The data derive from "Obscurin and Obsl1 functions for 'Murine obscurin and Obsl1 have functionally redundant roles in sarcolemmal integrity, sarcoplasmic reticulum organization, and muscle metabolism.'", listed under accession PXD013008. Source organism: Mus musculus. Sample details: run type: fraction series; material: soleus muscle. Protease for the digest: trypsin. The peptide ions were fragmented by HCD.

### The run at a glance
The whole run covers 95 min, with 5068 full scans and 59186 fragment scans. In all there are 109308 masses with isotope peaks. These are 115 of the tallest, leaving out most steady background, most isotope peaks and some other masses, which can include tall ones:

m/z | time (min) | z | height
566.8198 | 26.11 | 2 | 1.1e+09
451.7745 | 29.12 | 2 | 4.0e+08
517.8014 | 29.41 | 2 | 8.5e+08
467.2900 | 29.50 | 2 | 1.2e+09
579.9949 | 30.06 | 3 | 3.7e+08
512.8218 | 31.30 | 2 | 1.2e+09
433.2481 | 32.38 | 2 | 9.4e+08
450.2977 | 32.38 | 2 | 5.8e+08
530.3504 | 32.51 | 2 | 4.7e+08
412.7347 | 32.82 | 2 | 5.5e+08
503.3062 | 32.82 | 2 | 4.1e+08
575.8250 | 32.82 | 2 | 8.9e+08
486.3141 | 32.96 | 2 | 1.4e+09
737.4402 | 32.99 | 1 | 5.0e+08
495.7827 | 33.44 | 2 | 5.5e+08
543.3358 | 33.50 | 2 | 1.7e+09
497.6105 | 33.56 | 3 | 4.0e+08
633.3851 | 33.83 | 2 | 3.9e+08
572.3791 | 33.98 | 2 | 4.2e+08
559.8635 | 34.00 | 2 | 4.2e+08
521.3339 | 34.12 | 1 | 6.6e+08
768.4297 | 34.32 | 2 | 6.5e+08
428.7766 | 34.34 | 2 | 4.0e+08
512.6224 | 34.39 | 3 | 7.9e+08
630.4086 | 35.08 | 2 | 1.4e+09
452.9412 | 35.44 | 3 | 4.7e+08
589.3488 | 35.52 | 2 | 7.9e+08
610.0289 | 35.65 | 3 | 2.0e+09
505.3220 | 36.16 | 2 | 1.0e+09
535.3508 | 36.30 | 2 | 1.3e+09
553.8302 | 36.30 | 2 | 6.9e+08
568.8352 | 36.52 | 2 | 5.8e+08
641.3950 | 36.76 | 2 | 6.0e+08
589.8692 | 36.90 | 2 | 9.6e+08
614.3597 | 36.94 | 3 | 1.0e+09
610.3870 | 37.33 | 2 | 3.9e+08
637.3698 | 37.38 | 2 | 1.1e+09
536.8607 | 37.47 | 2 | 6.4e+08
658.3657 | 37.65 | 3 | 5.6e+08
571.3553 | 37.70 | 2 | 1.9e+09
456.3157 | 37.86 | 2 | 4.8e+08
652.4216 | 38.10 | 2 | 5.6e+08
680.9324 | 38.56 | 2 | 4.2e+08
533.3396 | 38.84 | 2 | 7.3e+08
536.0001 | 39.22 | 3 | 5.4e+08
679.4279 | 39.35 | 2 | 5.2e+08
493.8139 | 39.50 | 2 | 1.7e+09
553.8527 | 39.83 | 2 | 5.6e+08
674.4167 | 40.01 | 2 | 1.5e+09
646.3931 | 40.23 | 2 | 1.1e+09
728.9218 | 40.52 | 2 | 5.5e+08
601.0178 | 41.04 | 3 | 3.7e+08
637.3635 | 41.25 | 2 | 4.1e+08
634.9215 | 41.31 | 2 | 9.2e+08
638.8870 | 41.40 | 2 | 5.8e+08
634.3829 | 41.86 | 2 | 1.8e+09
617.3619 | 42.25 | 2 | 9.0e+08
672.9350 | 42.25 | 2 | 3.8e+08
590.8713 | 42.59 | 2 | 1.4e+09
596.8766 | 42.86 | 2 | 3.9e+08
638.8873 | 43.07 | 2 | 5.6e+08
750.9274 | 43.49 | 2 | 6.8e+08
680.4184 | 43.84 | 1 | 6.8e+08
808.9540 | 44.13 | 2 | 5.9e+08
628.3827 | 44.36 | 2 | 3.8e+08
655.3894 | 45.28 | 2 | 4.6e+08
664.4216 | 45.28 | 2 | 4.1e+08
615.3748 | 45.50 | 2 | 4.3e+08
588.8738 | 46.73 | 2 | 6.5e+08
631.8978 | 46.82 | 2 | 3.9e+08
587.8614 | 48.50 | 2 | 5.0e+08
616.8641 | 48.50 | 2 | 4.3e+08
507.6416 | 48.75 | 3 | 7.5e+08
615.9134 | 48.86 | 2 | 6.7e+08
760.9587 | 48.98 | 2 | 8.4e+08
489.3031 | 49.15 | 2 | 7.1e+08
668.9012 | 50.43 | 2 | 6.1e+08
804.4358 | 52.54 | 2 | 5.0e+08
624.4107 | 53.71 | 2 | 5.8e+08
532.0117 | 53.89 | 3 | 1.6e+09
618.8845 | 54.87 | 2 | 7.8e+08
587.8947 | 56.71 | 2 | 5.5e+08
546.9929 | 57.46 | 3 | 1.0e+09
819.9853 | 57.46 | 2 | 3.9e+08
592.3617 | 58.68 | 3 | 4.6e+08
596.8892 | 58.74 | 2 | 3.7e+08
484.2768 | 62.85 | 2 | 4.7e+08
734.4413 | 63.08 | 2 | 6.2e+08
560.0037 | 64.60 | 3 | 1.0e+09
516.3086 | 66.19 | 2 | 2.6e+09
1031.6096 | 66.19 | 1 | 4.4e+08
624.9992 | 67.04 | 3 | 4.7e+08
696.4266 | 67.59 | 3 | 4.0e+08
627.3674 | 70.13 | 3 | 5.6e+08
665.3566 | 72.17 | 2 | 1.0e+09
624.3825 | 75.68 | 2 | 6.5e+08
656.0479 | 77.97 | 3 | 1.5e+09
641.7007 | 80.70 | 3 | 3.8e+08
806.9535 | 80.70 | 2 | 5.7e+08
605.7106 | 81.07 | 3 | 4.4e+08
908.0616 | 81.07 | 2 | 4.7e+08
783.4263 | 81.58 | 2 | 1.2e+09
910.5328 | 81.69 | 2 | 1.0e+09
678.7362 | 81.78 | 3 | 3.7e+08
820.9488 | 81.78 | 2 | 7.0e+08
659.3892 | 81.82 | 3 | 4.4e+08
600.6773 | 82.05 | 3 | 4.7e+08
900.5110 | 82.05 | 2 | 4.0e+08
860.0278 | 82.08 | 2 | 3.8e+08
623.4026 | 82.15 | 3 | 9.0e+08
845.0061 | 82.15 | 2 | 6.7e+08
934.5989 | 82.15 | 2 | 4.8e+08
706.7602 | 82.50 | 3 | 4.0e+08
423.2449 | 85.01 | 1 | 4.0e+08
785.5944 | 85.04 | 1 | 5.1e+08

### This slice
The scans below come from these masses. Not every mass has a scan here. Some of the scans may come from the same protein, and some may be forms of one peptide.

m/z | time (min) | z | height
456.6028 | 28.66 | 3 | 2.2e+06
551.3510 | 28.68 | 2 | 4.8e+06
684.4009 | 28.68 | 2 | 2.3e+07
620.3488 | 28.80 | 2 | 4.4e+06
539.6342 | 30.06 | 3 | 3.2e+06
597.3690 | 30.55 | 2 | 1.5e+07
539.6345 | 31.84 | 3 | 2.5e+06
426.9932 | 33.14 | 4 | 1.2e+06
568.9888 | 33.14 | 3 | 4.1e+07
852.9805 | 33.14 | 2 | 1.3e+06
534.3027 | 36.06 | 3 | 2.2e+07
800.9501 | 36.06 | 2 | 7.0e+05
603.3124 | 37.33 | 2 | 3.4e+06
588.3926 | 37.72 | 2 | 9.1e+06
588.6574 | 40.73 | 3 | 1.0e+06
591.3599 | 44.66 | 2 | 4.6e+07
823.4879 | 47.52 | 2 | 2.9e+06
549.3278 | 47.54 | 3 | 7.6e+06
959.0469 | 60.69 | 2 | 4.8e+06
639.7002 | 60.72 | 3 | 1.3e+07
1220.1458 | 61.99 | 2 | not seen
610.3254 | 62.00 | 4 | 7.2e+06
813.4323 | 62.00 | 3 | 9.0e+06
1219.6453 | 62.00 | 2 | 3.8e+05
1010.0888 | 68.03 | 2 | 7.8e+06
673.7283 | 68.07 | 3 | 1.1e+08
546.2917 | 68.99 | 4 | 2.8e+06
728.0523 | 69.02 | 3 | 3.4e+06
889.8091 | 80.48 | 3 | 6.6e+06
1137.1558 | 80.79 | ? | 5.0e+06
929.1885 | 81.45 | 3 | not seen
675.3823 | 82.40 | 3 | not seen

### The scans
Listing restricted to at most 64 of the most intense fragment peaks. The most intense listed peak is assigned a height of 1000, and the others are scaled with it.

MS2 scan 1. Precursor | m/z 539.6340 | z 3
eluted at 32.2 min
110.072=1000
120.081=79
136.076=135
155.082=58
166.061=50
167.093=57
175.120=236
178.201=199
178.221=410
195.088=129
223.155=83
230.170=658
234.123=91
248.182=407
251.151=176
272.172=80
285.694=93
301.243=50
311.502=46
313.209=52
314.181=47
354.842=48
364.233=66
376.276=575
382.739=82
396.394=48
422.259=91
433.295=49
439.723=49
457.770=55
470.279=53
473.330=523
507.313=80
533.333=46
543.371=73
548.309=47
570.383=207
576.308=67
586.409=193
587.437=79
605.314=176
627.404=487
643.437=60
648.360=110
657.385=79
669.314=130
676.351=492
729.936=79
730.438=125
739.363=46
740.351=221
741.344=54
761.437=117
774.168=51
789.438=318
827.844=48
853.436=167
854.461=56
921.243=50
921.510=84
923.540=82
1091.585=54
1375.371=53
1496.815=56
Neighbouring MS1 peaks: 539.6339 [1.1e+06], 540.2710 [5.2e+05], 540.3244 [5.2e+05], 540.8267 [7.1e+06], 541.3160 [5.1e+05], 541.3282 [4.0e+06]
Peak assignments: 110.072 is immonium H | 136.076 is immonium Y | 230.170 is intact tag | 285.694 is y3(2+) | 376.276 is y1 | 382.739 is y5(2+) | 473.330 is y2 | 570.383 is y3 | 605.314 is b3-CH4SO | 627.404 is y4 | 669.314 is b3 | 676.351 is b4-CH4SO | 740.351 is b4 | 789.438 is b5-CH4SO | 853.436 is b5
Call: [TMT6plex]-M[Oxidation]YEALHGPPK[TMT6plex]
How sure: very strong

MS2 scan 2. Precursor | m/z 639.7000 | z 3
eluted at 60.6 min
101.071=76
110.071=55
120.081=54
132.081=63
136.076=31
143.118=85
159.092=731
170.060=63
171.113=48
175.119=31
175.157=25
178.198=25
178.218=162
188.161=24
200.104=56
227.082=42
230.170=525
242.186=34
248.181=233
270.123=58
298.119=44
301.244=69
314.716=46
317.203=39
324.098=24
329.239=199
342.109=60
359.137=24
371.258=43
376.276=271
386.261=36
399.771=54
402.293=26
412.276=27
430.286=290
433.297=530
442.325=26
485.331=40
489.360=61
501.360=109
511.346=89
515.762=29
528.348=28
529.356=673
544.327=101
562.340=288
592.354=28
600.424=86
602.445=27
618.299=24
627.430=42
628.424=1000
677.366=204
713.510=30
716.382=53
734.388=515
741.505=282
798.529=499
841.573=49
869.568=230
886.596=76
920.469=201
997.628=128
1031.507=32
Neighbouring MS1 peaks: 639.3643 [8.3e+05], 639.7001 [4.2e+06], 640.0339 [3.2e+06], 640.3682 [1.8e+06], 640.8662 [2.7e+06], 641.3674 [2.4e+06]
Peak assignments: 101.071 is immonium Q | 143.118 is internal LG-CO | 159.092 is immonium W | 171.113 is internal LG | 200.104 is internal AQ | 230.170 is intact tag | 301.244 is a1 | 329.239 is b1 | 359.137 is internal WGD | 376.276 is y1 | 402.293 is a2 | 412.276 is b2-H2O | 430.286 is b2 | 433.297 is y2 | 501.360 is a3 | 511.346 is b3-H2O | 515.762 is y7-H2O(2+) | 529.356 is b3 | 544.327 is y3-H2O | 562.340 is y3 | 600.424 is a4 | 628.424 is b4 | 677.366 is y4 | 713.510 is a5 | 716.382 is y5-H2O | 734.388 is y5 | 741.505 is b5 | 798.529 is b6 | 841.573 is a7 | 869.568 is b7 | 920.469 is y6 | 997.628 is b8 | 1031.507 is y7-NH3
Call: [TMT6plex]-VTVVLGAQWGDEGK[TMT6plex]
How sure: very strong

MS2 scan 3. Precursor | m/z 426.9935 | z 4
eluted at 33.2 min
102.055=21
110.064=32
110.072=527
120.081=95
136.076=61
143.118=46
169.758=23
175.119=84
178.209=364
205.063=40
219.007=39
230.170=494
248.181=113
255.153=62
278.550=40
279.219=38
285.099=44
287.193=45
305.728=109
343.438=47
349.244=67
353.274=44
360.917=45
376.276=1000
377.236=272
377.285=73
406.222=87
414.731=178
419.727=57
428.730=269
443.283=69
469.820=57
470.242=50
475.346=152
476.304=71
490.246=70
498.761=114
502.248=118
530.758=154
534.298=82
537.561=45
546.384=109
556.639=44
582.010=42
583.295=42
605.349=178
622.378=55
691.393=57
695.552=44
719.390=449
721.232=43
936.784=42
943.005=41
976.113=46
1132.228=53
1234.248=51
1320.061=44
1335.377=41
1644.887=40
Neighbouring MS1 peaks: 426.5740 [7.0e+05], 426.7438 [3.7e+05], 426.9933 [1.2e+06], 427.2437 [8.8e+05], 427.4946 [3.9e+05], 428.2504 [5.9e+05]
Peak assignments: 102.055 is immonium E | 110.072 is immonium H | 120.081 is immonium F | 205.063 is internal M[Oxidation]G | 230.170 is intact tag | 349.244 is a1 | 376.276 is y1 | 377.236 is b1 | 419.727 is b5-H2O(2+) | 428.730 is b5(2+) | 475.346 is y2 | 476.304 is b2 | 502.248 is b6(2+) | 530.758 is b7(2+) | 546.384 is y3 | 605.349 is b3 | 691.393 is a4 | 719.390 is b4
Call: [TMT6plex]-FVENHM[Oxidation]GVAVK[TMT6plex]
How sure: very strong

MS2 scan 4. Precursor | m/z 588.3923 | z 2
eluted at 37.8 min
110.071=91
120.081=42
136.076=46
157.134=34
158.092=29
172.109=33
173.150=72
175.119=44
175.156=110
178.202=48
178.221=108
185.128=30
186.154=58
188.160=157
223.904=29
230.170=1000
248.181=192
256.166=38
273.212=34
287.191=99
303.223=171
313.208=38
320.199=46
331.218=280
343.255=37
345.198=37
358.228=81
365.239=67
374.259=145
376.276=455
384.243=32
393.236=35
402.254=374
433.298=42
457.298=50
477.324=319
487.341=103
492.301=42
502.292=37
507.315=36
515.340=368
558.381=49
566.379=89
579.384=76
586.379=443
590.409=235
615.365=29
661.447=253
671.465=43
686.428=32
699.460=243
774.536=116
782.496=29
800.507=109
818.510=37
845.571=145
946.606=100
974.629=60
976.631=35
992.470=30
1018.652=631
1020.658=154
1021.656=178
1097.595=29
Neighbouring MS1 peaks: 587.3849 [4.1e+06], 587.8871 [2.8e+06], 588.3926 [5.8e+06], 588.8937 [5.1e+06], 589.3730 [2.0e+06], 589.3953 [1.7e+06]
Peak assignments: 157.134 is internal AL-CO | 185.128 is internal AL | 230.170 is intact tag | 256.166 is internal ALA | 303.223 is a1 | 331.218 is b1 | 374.259 is a2 | 376.276 is y1 | 384.243 is b2-H2O | 402.254 is b2 | 477.324 is y2 | 487.341 is a3 | 515.340 is b3 | 558.381 is a4 | 579.384 is precursor-H2O(2+) | 586.379 is b4 | 590.409 is y3 | 661.447 is y4 | 671.465 is a5 | 699.460 is b5 | 774.536 is y5 | 782.496 is b6-H2O | 800.507 is b6 | 845.571 is y6
Call: [TMT6plex]-TALALTK[TMT6plex]
How sure: very strong

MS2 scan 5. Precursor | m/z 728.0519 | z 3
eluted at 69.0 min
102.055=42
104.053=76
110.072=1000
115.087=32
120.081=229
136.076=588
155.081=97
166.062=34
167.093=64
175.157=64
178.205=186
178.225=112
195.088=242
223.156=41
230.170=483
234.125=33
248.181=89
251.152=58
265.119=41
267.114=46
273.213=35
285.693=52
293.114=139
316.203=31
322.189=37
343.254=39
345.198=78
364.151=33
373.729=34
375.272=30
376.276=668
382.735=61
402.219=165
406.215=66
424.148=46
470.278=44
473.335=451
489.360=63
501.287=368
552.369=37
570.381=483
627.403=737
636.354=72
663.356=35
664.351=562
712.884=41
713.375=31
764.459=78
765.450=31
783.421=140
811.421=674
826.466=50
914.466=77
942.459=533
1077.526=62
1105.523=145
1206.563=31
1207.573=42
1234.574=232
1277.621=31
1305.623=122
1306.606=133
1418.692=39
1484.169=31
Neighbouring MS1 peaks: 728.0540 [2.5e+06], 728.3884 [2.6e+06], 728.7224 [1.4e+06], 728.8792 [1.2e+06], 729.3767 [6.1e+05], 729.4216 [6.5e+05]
Relative to scan 1, this peptide measures about 565.25 Da heavier. Shared peaks include that scan's y1, y3, y3(2+), y4 and y5(2+). Moved by the same mass: scan 1's b3 to 1234.574 (b8 here), b5 to 1418.692 (b10 here).
Peak assignments: 102.055 is immonium E | 104.053 is immonium M | 110.072 is immonium H | 120.081 is immonium F | 136.076 is immonium Y | 155.081 is internal GP | 167.093 is internal HG-CO | 195.088 is internal HG | 223.156 is internal LH-CO | 230.170 is intact tag | 251.152 is internal LH | 265.119 is internal YE-CO | 285.693 is y3(2+) | 293.114 is internal YE | 322.189 is internal ALH | 345.198 is b1 | 364.151 is internal YEA | 376.276 is y1 | 382.735 is y5(2+) | 402.219 is b2 | 501.287 is b3 | 552.369 is y3-H2O | 570.381 is y3 | 627.403 is y4 | 636.354 is a4 | 664.351 is b4 | 764.459 is y5 | 783.421 is a5 | 811.421 is b5 | 914.466 is a6 | 942.459 is b6 | 1077.526 is a7 | 1105.523 is b7 | 1206.563 is a8 | 1207.573 is a8 isotope | 1234.574 is b8 | 1418.692 is b10
Call: [TMT6plex]-DGVYFMYEALHGPPK[TMT6plex]
How sure: very strong

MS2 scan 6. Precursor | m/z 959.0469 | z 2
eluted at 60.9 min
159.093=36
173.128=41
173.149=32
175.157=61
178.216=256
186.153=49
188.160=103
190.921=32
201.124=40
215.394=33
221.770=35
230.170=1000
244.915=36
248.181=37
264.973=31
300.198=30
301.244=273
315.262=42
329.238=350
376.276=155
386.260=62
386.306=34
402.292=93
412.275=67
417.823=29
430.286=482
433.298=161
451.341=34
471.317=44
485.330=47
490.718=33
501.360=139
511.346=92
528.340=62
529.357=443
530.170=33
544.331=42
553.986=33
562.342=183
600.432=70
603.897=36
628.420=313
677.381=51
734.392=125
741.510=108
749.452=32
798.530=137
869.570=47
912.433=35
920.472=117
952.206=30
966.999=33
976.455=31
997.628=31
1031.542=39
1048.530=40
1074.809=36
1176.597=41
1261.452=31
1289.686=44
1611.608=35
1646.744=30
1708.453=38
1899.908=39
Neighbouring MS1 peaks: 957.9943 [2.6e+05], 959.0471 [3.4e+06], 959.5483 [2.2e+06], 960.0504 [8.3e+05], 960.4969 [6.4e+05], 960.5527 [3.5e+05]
Same neutral mass as scan 2, in a different charge state and at about the same time. The peaks in common include scan 2's b6, b7, b8, y1, y2, y3, y5 and y6.
Peak assignments: 159.093 is immonium W | 173.128 is internal TV-CO | 201.124 is internal TV | 230.170 is intact tag | 301.244 is a1 | 329.238 is b1 | 376.276 is y1 | 402.292 is a2 | 412.275 is b2-H2O | 430.286 is b2 | 433.298 is y2 | 501.360 is a3 | 511.346 is b3-H2O | 529.357 is b3 | 544.331 is y3-H2O | 562.342 is y3 | 600.432 is a4 | 628.420 is b4 | 734.392 is y5 | 741.510 is b5 | 798.530 is b6 | 869.570 is b7 | 920.472 is y6 | 997.628 is b8 | 1048.530 is y7 | 1176.597 is y9 | 1289.686 is y10
Call: [TMT6plex]-VTVVLGAQWGDEGK[TMT6plex]
How sure: very strong

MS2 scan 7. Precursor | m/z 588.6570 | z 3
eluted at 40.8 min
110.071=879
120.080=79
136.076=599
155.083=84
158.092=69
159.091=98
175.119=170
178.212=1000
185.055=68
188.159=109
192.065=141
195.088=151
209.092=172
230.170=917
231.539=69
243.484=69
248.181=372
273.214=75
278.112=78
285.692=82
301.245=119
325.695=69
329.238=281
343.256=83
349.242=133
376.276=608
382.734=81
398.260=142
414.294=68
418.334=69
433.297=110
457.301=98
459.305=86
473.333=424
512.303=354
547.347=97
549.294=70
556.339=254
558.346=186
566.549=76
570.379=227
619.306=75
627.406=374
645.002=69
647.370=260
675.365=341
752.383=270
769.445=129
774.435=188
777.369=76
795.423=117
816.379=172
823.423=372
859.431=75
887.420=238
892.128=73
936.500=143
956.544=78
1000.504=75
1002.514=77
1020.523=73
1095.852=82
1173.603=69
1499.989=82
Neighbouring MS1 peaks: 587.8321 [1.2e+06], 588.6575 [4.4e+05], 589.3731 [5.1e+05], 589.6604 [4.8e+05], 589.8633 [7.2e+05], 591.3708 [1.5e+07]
Compared with scan 1, this peptide measures about 147.07 Da heavier. Recurring here: scan 1's y1, y2, y3, y3(2+), y4 and y5(2+). Shifted by that mass: that scan's b3 to 816.379 (b4 here), b4 to 887.420 (b5 here), b5 to 1000.504 (b6 here).
Peak assignments: 110.071 is immonium H | 120.080 is immonium F | 136.076 is immonium Y | 230.170 is intact tag | 285.692 is y3(2+) | 349.242 is a1 | 376.276 is y1 | 382.734 is y5(2+) | 473.333 is y2 | 570.379 is y3 | 627.406 is y4 | 752.383 is b4-CH4SO | 816.379 is b4 | 823.423 is b5-CH4SO | 887.420 is b5 | 936.500 is b6-CH4SO | 1000.504 is b6
Call: [TMT6plex]-FM[Oxidation]YEALHGPPK[TMT6plex]
How sure: very strong

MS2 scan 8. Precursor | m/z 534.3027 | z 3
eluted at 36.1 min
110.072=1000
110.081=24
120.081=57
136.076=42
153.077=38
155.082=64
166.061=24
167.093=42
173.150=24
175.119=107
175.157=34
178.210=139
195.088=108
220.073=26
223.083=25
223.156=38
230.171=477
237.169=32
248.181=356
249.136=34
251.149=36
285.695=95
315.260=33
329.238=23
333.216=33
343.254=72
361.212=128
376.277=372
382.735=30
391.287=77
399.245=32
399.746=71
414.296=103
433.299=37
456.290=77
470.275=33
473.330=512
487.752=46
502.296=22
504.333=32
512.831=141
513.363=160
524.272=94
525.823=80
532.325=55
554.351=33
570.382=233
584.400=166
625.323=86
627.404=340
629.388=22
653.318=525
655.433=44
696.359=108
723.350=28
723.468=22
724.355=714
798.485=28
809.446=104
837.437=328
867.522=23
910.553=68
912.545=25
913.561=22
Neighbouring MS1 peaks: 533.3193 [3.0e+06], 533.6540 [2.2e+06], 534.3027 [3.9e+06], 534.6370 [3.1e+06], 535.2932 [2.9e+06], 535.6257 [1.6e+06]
Compared with scan 1, the neutral mass is about 15.99 Da lighter. Shared peaks include that scan's y1, y2, y3, y3(2+), y4 and y5(2+). Shifted by that mass: scan 1's b3 to 653.318, b4 to 724.355, b5 to 837.437.
Peak assignments: 110.072 is immonium H | 136.076 is immonium Y | 155.082 is internal GP | 167.093 is internal HG-CO | 195.088 is internal HG | 223.156 is internal LH-CO | 230.171 is intact tag | 237.169 is y2(2+) | 251.149 is internal LH | 285.695 is y3(2+) | 333.216 is a1 | 361.212 is b1 | 376.277 is y1 | 382.735 is y5(2+) | 473.330 is y2 | 487.752 is b6(2+) | 524.272 is b2 | 570.382 is y3 | 625.323 is a3 | 627.404 is y4 | 653.318 is b3 | 696.359 is a4 | 724.355 is b4 | 809.446 is a5 | 837.437 is b5
Call: [TMT6plex]-MYEALHGPPK[TMT6plex]
How sure: very strong

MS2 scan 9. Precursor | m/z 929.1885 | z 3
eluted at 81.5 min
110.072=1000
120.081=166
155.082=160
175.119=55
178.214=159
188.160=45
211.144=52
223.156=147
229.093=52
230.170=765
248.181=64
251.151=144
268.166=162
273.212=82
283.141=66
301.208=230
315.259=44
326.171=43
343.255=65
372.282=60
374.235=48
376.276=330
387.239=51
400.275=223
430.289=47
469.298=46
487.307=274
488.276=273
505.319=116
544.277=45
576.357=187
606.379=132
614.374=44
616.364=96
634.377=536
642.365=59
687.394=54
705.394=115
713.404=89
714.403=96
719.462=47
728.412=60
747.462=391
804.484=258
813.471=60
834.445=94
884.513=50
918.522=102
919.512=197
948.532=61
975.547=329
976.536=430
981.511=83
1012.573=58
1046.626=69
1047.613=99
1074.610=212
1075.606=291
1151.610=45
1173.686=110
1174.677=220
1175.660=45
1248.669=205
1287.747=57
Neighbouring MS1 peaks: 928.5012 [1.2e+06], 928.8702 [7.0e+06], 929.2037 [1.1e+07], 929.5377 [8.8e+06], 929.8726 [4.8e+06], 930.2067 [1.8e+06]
Peak assignments: 110.072 is immonium H | 120.081 is immonium F | 155.082 is internal PG | 211.144 is internal LP | 223.156 is internal IH-CO | 230.170 is intact tag | 251.151 is internal IH | 268.166 is internal LPG | 273.212 is a1 | 301.208 is b1 | 372.282 is a2 | 376.276 is y1 | 400.275 is b2 | 469.298 is b3-H2O | 487.307 is b3 | 505.319 is y2 | 544.277 is internal PGLFE | 576.357 is y3 | 606.379 is a4 | 616.364 is b4-H2O | 634.377 is b4 | 687.394 is y4-H2O | 705.394 is y4 | 719.462 is a5 | 747.462 is b5 | 804.484 is b6 | 834.445 is y5 | 919.512 is b7 | 948.532 is a8 | 976.536 is b8 | 981.511 is y6 | 1075.606 is b9 | 1151.610 is y8 | 1174.677 is b10 | 1248.669 is y9 | 1287.747 is b11
Call: [TMT6plex]-AVSFIGN[Deamidated]GVVIHLPGLFEEAEK[TMT6plex]
How sure: moderate

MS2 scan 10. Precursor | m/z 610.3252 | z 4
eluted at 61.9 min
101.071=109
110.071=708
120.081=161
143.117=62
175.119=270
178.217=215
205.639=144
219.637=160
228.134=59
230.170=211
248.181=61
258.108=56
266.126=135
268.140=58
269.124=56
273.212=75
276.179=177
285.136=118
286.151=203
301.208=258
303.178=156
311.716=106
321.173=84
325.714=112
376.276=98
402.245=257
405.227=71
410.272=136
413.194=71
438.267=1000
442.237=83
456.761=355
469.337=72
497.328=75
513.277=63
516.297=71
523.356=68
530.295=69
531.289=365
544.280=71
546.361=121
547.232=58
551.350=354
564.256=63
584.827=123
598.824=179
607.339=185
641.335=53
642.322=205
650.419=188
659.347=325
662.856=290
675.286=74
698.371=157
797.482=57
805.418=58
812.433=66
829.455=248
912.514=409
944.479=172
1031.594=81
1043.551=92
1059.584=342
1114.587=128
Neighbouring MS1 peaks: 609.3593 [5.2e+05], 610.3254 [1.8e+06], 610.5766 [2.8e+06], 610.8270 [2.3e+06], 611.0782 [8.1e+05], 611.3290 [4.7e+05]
Peak assignments: 101.071 is immonium Q | 110.071 is immonium H | 120.081 is immonium F | 175.119 is y1 | 219.637 is b2(2+) | 228.134 is internal VQ | 230.170 is intact tag | 258.108 is internal QE | 266.126 is internal HQ | 273.212 is a1 | 276.179 is b3(2+) | 285.136 is internal FH | 286.151 is y2-NH3 | 301.208 is b1 | 303.178 is y2 | 321.173 is y5-H2O(2+) | 325.714 is b4(2+) | 402.245 is y3 | 410.272 is a2 | 413.194 is internal FHQ | 438.267 is b2 | 442.237 is b9(3+) | 456.761 is b6(2+) | 513.277 is y4-H2O | 523.356 is a3 | 530.295 is b7(2+) | 531.289 is y4 | 547.232 is internal FDFH | 551.350 is b3 | 598.824 is b8(2+) | 641.335 is y5-H2O | 642.322 is y5-NH3 | 650.419 is b4 | 659.347 is y5 | 662.856 is b9(2+) | 698.371 is b10(2+) | 797.482 is b5 | 805.418 is b12(2+) | 812.433 is y7-NH3 | 829.455 is y7 | 912.514 is b6 | 944.479 is y8 | 1031.594 is a7 | 1043.551 is y9 | 1059.584 is b7 | 1114.587 is y10
Call: [TMT6plex]-AHLVFDFHQAVDGLQEVQR
How sure: very strong

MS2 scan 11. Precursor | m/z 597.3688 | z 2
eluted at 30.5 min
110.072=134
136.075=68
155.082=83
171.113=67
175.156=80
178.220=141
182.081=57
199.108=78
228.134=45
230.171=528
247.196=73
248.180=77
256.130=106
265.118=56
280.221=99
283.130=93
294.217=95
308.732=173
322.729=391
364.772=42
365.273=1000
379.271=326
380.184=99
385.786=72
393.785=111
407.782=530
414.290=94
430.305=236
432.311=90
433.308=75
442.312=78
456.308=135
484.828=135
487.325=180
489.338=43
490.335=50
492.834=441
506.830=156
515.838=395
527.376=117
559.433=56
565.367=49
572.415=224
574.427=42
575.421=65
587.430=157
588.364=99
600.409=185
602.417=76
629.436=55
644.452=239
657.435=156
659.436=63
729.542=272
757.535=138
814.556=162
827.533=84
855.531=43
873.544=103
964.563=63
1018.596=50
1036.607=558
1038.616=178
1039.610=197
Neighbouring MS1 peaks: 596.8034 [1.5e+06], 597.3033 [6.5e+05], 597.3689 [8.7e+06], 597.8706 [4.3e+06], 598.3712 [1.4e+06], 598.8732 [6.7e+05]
Peak assignments: 136.075 is immonium Y | 182.081 is y1 | 228.134 is internal GIG | 230.171 is intact tag | 256.130 is internal GPT | 265.118 is y2-H2O | 283.130 is y2 | 380.184 is y3 | 407.782 is b4(2+) | 456.308 is b5(2+) | 506.830 is b6(2+) | 559.433 is a1 | 587.430 is b1 | 588.364 is precursor-H2O(2+) | 644.452 is b2 | 729.542 is a3 | 757.535 is b3 | 814.556 is b4
Call: [TMT6plex]-K[TMT6plex]GIGPTY
How sure: very strong

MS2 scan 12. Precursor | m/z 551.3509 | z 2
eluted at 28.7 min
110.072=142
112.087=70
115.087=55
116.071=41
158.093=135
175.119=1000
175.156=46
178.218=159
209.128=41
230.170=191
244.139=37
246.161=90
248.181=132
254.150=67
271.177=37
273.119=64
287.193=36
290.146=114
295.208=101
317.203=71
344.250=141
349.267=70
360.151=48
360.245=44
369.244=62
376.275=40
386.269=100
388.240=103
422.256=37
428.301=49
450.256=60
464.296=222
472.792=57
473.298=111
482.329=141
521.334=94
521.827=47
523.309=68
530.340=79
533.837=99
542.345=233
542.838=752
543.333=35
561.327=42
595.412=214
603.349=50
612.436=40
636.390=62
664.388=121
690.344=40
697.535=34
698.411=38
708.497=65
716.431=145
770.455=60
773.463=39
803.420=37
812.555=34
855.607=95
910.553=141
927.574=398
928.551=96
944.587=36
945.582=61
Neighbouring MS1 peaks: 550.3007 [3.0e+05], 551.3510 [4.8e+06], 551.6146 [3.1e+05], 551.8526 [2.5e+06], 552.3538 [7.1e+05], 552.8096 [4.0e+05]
Peak assignments: 112.087 is immonium R-NH3 | 158.093 is y1-NH3 | 175.119 is y1 | 230.170 is intact tag | 273.119 is y2-NH3 | 290.146 is y2 | 360.151 is y3-NH3 | 386.269 is b1 | 464.296 is b6(2+) | 482.329 is b2-NH3 | 542.345 is precursor-H2O(2+) | 542.838 is precursor-NH3(2+) | 595.412 is b3-NH3 | 603.349 is y5 | 612.436 is b3 | 698.411 is y6-H2O | 708.497 is b4-NH3 | 716.431 is y6 | 812.555 is b5 | 910.553 is b6-NH3 | 927.574 is b6
Call: [TMT6plex]-RLIISDR
How sure: very strong

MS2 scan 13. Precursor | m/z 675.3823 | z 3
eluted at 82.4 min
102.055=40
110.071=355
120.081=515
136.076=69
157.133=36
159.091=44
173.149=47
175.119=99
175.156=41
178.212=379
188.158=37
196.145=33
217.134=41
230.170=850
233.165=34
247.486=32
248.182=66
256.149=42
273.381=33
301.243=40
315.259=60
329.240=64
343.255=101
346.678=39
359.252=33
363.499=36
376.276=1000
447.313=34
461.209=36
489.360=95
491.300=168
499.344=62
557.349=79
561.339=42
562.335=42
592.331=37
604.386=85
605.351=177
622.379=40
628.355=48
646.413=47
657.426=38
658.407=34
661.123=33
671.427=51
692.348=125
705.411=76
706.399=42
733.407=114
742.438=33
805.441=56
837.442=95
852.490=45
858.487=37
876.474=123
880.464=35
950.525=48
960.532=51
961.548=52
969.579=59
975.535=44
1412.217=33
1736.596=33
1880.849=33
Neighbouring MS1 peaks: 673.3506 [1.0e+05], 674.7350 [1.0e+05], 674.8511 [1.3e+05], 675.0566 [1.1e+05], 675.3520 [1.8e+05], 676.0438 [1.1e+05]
Peak assignments: 102.055 is immonium E | 120.081 is immonium F | 175.119 is y1 | 230.170 is intact tag | 561.339 is y5 | 692.348 is b4 | 805.441 is b5 | 837.442 is y7 | 876.474 is b6 | 950.525 is y8 | 975.535 is b7
Call: [TMT6plex]-TVM[Oxidation]DLAVVLFETATLR
How sure: very strong

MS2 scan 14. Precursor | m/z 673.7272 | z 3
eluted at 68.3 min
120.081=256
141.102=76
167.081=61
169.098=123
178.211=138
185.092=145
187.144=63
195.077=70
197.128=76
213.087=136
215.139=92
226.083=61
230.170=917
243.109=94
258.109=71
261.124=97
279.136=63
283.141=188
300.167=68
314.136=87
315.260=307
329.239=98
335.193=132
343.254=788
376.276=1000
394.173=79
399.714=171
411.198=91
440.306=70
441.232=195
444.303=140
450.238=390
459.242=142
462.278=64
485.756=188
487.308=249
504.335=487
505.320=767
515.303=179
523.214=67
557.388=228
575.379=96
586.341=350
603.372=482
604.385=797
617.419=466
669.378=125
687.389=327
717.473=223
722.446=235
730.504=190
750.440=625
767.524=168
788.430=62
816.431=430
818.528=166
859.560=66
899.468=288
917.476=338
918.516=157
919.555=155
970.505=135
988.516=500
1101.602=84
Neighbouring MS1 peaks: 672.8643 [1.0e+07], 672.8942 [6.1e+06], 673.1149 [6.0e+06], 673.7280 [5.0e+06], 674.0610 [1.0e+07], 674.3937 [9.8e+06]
Peak assignments: 120.081 is immonium F | 230.170 is intact tag | 283.141 is internal PAN | 315.260 is a1 | 343.254 is b1 | 376.276 is y1 | 411.198 is internal PANQ | 440.306 is b2 | 487.308 is y2-NH3 | 504.335 is y2 | 575.379 is a3 | 603.372 is b3 | 617.419 is y3 | 722.446 is a4 | 730.504 is y4 | 750.440 is b4
Call: [TMT6plex]-IPYFPANQEILQK[TMT6plex]
How sure: very strong

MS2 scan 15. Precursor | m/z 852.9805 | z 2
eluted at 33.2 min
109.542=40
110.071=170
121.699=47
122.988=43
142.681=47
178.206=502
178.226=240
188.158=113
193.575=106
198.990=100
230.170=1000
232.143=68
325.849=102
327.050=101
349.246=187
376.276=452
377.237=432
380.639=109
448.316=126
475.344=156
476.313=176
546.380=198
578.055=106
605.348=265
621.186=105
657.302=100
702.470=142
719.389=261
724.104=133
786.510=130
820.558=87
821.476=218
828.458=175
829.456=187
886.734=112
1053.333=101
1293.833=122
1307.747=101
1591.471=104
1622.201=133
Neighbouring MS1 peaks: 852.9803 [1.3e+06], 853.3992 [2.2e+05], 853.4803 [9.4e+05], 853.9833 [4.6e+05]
Same neutral mass as scan 3, at another charge and at about the same time. Shared peaks include scan 3's b1, b2, b3, b4, y1, y2 and y3.
Peak assignments: 110.071 is immonium H | 230.170 is intact tag | 349.246 is a1 | 376.276 is y1 | 377.237 is b1 | 448.316 is a2 | 475.344 is y2 | 476.313 is b2 | 546.380 is y3 | 605.348 is b3 | 702.470 is y5 | 719.389 is b4
Call: [TMT6plex]-FVENHM[Oxidation]GVAVK[TMT6plex]
How sure: very strong

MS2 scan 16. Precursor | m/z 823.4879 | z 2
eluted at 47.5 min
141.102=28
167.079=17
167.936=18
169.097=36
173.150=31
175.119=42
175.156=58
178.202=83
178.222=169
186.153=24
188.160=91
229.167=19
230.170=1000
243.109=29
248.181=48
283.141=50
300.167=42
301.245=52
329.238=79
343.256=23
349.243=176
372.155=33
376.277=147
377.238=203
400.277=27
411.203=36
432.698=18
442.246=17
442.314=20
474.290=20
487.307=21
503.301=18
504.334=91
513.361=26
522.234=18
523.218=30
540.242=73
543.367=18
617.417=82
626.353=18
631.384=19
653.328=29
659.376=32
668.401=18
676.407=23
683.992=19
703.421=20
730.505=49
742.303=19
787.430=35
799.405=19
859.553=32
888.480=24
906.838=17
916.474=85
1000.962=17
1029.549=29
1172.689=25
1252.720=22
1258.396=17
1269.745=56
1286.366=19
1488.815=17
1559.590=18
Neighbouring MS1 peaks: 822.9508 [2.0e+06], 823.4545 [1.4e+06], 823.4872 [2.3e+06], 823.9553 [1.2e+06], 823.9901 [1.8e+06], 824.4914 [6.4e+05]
Compared with scan 14, the neutral mass is about 373.20 Da lighter. Recurring here: that scan's y1, y2, y3 and y4. Moved by the same mass: scan 14's b4 to 377.238 (b1 here).
Peak assignments: 230.170 is intact tag | 283.141 is internal PAN | 349.243 is a1 | 372.155 is internal NQE | 376.277 is y1 | 377.238 is b1 | 474.290 is b2 | 487.307 is y2-NH3 | 504.334 is y2 | 540.242 is internal PANQE | 617.417 is y3 | 653.328 is internal PANQEI | 659.376 is b4 | 730.505 is y4 | 787.430 is b5 | 859.553 is y5 | 888.480 is a6 | 916.474 is b6 | 1029.549 is b7 | 1172.689 is y8 | 1252.720 is y9-NH3 | 1269.745 is y9
Call: [TMT6plex]-FPANQEILQK[TMT6plex]
How sure: very strong

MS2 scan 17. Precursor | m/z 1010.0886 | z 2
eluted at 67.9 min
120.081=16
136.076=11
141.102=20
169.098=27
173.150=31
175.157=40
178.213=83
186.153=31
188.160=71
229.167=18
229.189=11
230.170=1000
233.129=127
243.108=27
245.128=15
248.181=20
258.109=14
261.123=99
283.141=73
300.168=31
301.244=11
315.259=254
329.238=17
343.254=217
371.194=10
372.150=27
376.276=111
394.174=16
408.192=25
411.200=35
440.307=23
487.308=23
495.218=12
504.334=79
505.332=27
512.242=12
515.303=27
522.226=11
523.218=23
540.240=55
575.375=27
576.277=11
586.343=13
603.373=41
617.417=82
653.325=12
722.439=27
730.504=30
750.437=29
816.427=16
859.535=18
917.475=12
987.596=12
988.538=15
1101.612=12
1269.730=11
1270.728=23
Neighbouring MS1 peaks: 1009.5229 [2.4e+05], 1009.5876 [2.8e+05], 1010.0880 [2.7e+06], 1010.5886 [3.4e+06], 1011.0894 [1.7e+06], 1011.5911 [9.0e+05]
Same neutral mass as scan 14, at another charge and at about the same time. The peaks in common include that scan's b1, b2, b3, b4, y1, y2, y3 and y4.
Peak assignments: 120.081 is immonium F | 136.076 is immonium Y | 230.170 is intact tag | 283.141 is internal PAN | 315.259 is a1 | 343.254 is b1 | 371.194 is internal QEI | 372.150 is internal NQE | 376.276 is y1 | 408.192 is internal PYF | 411.200 is internal PANQ | 440.307 is b2 | 487.308 is y2-NH3 | 504.334 is y2 | 540.240 is internal PANQE | 575.375 is a3 | 576.277 is internal PYFPA | 603.373 is b3 | 617.417 is y3 | 653.325 is internal PANQEI | 722.439 is a4 | 730.504 is y4 | 750.437 is b4 | 987.596 is y6 | 1269.730 is y9
Call: [TMT6plex]-IPYFPANQEILQK[TMT6plex]
How sure: very strong

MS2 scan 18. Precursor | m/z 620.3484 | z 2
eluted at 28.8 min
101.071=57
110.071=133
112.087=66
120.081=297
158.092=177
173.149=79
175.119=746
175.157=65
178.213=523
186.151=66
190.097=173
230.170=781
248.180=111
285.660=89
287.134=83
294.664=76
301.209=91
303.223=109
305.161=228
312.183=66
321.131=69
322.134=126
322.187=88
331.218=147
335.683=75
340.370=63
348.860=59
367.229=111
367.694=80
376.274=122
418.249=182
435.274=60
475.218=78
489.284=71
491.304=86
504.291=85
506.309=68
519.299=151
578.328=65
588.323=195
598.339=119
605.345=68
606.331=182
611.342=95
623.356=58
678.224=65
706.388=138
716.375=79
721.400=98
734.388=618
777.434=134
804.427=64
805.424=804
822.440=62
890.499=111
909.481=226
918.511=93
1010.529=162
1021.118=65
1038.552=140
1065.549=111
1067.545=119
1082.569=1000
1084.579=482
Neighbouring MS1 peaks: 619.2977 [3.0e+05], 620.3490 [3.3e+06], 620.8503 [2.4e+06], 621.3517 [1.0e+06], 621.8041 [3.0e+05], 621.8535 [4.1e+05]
Peak assignments: 101.071 is immonium Q | 112.087 is immonium R-NH3 | 120.081 is immonium F | 158.092 is y1-NH3 | 175.119 is y1 | 230.170 is intact tag | 287.134 is internal SQA | 303.223 is a1 | 305.161 is y2-NH3 | 322.187 is y2 | 331.218 is b1 | 418.249 is b2 | 435.274 is y3 | 489.284 is y4-NH3 | 491.304 is a3 | 506.309 is y4 | 519.299 is b3 | 588.323 is b4-H2O | 606.331 is b4 | 611.342 is precursor-H2O(2+) | 716.375 is b5-H2O | 721.400 is y6 | 734.388 is b5 | 777.434 is a6 | 805.424 is b6 | 822.440 is y7 | 909.481 is y8 | 918.511 is b7
Call: [TMT6plex]-TSTSQAIFR
How sure: very strong

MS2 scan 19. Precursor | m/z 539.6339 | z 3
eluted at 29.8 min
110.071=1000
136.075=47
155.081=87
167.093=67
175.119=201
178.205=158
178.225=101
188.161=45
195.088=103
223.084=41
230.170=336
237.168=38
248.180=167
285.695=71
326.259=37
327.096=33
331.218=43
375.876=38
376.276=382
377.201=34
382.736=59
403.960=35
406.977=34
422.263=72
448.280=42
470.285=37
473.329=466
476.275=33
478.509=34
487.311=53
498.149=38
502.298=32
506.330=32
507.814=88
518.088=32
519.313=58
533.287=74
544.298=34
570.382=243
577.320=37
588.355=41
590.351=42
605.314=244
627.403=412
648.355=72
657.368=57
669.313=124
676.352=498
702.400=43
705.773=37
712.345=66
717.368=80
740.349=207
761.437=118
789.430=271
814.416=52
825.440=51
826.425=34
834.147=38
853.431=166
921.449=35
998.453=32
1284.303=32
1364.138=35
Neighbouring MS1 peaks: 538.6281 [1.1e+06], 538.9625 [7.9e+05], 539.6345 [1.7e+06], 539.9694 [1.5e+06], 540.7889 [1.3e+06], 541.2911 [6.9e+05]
Same precursor as scan 1, but 2 min earlier. Shared peaks include scan 1's b4, b5, y1, y2, y3, y3(2+), y4 and y5(2+).
Peak assignments: 110.071 is immonium H | 136.075 is immonium Y | 155.081 is internal GP | 167.093 is internal HG-CO | 195.088 is internal HG | 230.170 is intact tag | 237.168 is y2(2+) | 285.695 is y3(2+) | 376.276 is y1 | 377.201 is b1 | 382.736 is y5(2+) | 473.329 is y2 | 476.275 is b2-CH4SO | 570.382 is y3 | 605.314 is b3-CH4SO | 627.403 is y4 | 669.313 is b3 | 676.352 is b4-CH4SO | 740.349 is b4 | 789.430 is b5-CH4SO | 825.440 is a5 | 853.431 is b5
Call: [TMT6plex]-M[Oxidation]YEALHGPPK[TMT6plex]
How sure: very strong

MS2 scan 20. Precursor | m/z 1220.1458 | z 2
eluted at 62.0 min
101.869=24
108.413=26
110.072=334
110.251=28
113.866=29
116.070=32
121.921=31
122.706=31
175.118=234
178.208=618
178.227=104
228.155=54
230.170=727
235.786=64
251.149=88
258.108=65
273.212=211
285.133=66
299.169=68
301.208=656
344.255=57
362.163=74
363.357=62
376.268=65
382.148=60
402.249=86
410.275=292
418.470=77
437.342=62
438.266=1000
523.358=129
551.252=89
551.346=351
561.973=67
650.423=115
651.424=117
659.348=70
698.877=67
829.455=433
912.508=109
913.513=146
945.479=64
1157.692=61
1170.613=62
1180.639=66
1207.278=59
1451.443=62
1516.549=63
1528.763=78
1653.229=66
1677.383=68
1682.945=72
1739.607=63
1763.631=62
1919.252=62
Peak assignments: 110.072 is immonium H | 175.118 is y1 | 230.170 is intact tag | 251.149 is internal HL | 258.108 is internal QE | 273.212 is a1 | 285.133 is internal FH | 299.169 is internal QAV | 301.208 is b1 | 402.249 is y3 | 410.275 is a2 | 438.266 is b2 | 523.358 is a3 | 551.346 is b3 | 650.423 is b4 | 651.424 is b4 isotope | 659.348 is y5 | 829.455 is y7 | 912.508 is b6 | 913.513 is b6 isotope | 945.479 is b15-H2O(2+)
Call: [TMT6plex]-AHLVFDFHQAVDGLQEVQR with an M+1 precursor
How sure: very strong

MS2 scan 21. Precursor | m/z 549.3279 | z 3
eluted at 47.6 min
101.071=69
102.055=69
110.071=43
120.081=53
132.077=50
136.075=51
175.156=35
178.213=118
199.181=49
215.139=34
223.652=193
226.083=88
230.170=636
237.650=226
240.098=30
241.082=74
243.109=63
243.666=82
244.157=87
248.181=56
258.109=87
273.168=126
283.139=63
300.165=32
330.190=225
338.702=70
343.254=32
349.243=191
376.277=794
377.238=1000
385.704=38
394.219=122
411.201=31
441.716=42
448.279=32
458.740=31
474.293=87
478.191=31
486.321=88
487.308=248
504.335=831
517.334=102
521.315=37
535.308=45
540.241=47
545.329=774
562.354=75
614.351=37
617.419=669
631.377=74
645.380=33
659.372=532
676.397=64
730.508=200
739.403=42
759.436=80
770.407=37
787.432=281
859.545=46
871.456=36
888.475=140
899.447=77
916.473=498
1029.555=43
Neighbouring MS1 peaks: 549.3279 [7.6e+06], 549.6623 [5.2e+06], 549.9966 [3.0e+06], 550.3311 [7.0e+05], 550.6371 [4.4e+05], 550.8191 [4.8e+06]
The same neutral mass as scan 16, in a different charge state and at about the same time. The peaks in common include scan 16's b5, b6, b7, y1, y2, y3, y4 and y5.
Peak assignments: 101.071 is immonium Q | 102.055 is immonium E | 120.081 is immonium F | 230.170 is intact tag | 240.098 is internal QE-H2O | 243.109 is internal NQ | 244.157 is y2-NH3(2+) | 258.109 is internal QE | 283.139 is internal PAN | 349.243 is a1 | 376.277 is y1 | 377.238 is b1 | 411.201 is internal PANQ | 474.293 is b2 | 486.321 is y2-H2O | 487.308 is y2-NH3 | 504.335 is y2 | 517.334 is a3 | 540.241 is internal PANQE | 545.329 is b3 | 617.419 is y3 | 631.377 is a4 | 659.372 is b4 | 730.508 is y4 | 759.436 is a5 | 770.407 is b5-NH3 | 787.432 is b5 | 859.545 is y5 | 888.475 is a6 | 899.447 is b6-NH3 | 916.473 is b6 | 1029.555 is b7
Call: [TMT6plex]-FPANQEILQK[TMT6plex]
How sure: very strong

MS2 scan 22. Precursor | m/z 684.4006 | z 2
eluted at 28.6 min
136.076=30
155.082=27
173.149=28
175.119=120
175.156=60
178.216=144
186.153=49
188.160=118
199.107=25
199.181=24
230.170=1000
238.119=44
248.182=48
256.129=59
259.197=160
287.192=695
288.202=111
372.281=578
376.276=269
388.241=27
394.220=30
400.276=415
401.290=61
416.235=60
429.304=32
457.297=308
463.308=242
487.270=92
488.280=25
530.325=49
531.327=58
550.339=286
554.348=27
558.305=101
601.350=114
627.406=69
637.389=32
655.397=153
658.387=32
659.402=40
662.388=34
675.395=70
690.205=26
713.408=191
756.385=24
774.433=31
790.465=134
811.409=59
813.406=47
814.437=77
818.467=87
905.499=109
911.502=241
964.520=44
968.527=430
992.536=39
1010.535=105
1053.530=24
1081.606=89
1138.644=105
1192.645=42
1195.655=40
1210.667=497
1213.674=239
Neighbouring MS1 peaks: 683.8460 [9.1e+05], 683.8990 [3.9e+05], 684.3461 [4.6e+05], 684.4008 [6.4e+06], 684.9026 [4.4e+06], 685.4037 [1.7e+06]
Peak assignments: 136.076 is immonium Y | 155.082 is internal GP | 199.107 is internal PT | 230.170 is intact tag | 238.119 is internal GPT-H2O | 256.129 is internal GPT | 259.197 is a1 | 287.192 is b1 | 372.281 is a2 | 376.276 is y1 | 400.276 is b2 | 429.304 is a3 | 457.297 is b3 | 463.308 is y2 | 550.339 is y3 | 554.348 is b4 | 627.406 is a5 | 637.389 is b5-H2O | 655.397 is b5 | 675.395 is precursor-H2O(2+) | 713.408 is y4 | 790.465 is a6 | 818.467 is b6 | 905.499 is b7 | 911.502 is y6 | 968.527 is y7 | 992.536 is b8 | 1081.606 is y8
Call: [TMT6plex]-GIGPTYSSK[TMT6plex]
How sure: very strong

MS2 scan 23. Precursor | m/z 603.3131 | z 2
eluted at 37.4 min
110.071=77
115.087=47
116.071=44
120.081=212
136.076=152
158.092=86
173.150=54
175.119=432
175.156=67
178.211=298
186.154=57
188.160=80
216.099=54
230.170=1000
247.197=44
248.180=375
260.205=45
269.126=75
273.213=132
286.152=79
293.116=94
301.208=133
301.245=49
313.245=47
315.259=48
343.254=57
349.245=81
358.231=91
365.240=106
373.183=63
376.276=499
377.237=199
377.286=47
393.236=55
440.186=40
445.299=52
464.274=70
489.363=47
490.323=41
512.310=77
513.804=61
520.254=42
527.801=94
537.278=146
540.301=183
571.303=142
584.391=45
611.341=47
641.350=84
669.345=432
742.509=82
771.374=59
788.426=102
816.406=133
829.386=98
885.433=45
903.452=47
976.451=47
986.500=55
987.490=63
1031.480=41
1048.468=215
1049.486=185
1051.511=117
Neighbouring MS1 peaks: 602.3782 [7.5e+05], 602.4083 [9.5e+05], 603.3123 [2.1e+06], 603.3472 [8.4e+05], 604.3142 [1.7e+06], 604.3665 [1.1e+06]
Peak assignments: 120.081 is immonium F | 136.076 is immonium Y | 158.092 is y1-NH3 | 175.119 is y1 | 230.170 is intact tag | 286.152 is y2-NH3 | 349.245 is a1 | 373.183 is y3-NH3 | 377.237 is b1 | 512.310 is a2 | 520.254 is y4-NH3 | 537.278 is y4 | 540.301 is b2 | 641.350 is a3 | 669.345 is b3 | 816.406 is b4 | 829.386 is y6 | 885.433 is b5-H2O | 903.452 is b5
Call: [TMT6plex]-FYEFSQR
How sure: strong

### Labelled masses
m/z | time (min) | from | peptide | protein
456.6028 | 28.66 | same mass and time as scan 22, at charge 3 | [TMT6plex]-GIGPTYSSK[TMT6plex] | Adss1
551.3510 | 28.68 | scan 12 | [TMT6plex]-RLIISDR | Adss1 (or a close relative)
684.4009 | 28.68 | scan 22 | [TMT6plex]-GIGPTYSSK[TMT6plex] | Adss1
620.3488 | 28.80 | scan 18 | [TMT6plex]-TSTSQAIFR | Dars1
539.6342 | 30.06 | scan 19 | [TMT6plex]-M[Oxidation]YEALHGPPK[TMT6plex] | Adss1
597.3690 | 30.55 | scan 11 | [TMT6plex]-K[TMT6plex]GIGPTY | Adss1
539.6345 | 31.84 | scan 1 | [TMT6plex]-M[Oxidation]YEALHGPPK[TMT6plex] | Adss1
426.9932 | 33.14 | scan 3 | [TMT6plex]-FVENHM[Oxidation]GVAVK[TMT6plex] | Adss1
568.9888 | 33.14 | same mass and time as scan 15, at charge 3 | [TMT6plex]-FVENHM[Oxidation]GVAVK[TMT6plex] | Adss1
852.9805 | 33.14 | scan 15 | [TMT6plex]-FVENHM[Oxidation]GVAVK[TMT6plex] | Adss1
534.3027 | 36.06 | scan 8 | [TMT6plex]-MYEALHGPPK[TMT6plex] | Adss1
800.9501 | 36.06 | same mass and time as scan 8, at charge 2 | [TMT6plex]-MYEALHGPPK[TMT6plex] | Adss1
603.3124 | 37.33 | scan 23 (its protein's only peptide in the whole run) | [TMT6plex]-FYEFSQR | Cyrib (rests on one peptide)
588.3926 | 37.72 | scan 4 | [TMT6plex]-TALALTK[TMT6plex] | Adss1 (or a close relative)
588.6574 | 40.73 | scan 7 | [TMT6plex]-FM[Oxidation]YEALHGPPK[TMT6plex] | Adss1
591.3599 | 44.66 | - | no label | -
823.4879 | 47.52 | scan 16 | [TMT6plex]-FPANQEILQK[TMT6plex] | Adss1
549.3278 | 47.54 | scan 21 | [TMT6plex]-FPANQEILQK[TMT6plex] | Adss1
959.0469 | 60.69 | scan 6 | [TMT6plex]-VTVVLGAQWGDEGK[TMT6plex] | Adss1 (or a close relative)
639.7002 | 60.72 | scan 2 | [TMT6plex]-VTVVLGAQWGDEGK[TMT6plex] | Adss1 (or a close relative)
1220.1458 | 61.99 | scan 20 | [TMT6plex]-AHLVFDFHQAVDGLQEVQR with an M+1 precursor | Adss1
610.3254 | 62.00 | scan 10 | [TMT6plex]-AHLVFDFHQAVDGLQEVQR | Adss1
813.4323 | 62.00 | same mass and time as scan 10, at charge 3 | [TMT6plex]-AHLVFDFHQAVDGLQEVQR | Adss1
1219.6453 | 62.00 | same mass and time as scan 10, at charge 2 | [TMT6plex]-AHLVFDFHQAVDGLQEVQR | Adss1
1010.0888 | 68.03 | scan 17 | [TMT6plex]-IPYFPANQEILQK[TMT6plex] | Adss1
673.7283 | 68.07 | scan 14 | [TMT6plex]-IPYFPANQEILQK[TMT6plex] | Adss1
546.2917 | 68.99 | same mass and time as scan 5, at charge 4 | [TMT6plex]-DGVYFMYEALHGPPK[TMT6plex] | Adss1
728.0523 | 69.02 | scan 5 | [TMT6plex]-DGVYFMYEALHGPPK[TMT6plex] | Adss1
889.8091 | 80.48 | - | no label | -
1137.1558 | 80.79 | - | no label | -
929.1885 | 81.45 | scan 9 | [TMT6plex]-AVSFIGN[Deamidated]GVVIHLPGLFEEAEK[TMT6plex] (uncertain) | Adss1, if the peptide is right
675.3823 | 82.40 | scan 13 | [TMT6plex]-TVM[Oxidation]DLAVVLFETATLR | Hsp90b1

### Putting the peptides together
- Scans 1, 2, 3, 4, 5, 6, 7, 8, 10, 11, 12, 14, 15, 16, 17, 19, 20, 21 and 22: 12 peptides of Adenylosuccinate synthetase isozyme 1 (Adss1, P28650). These scans cover residues 33-46, 127-152, 165-174, 234-248, 357-363, 386-398 and 432-442 of its 457 residues. 3 of the peptides could also come from a close relative. Scan 9 may belong here too.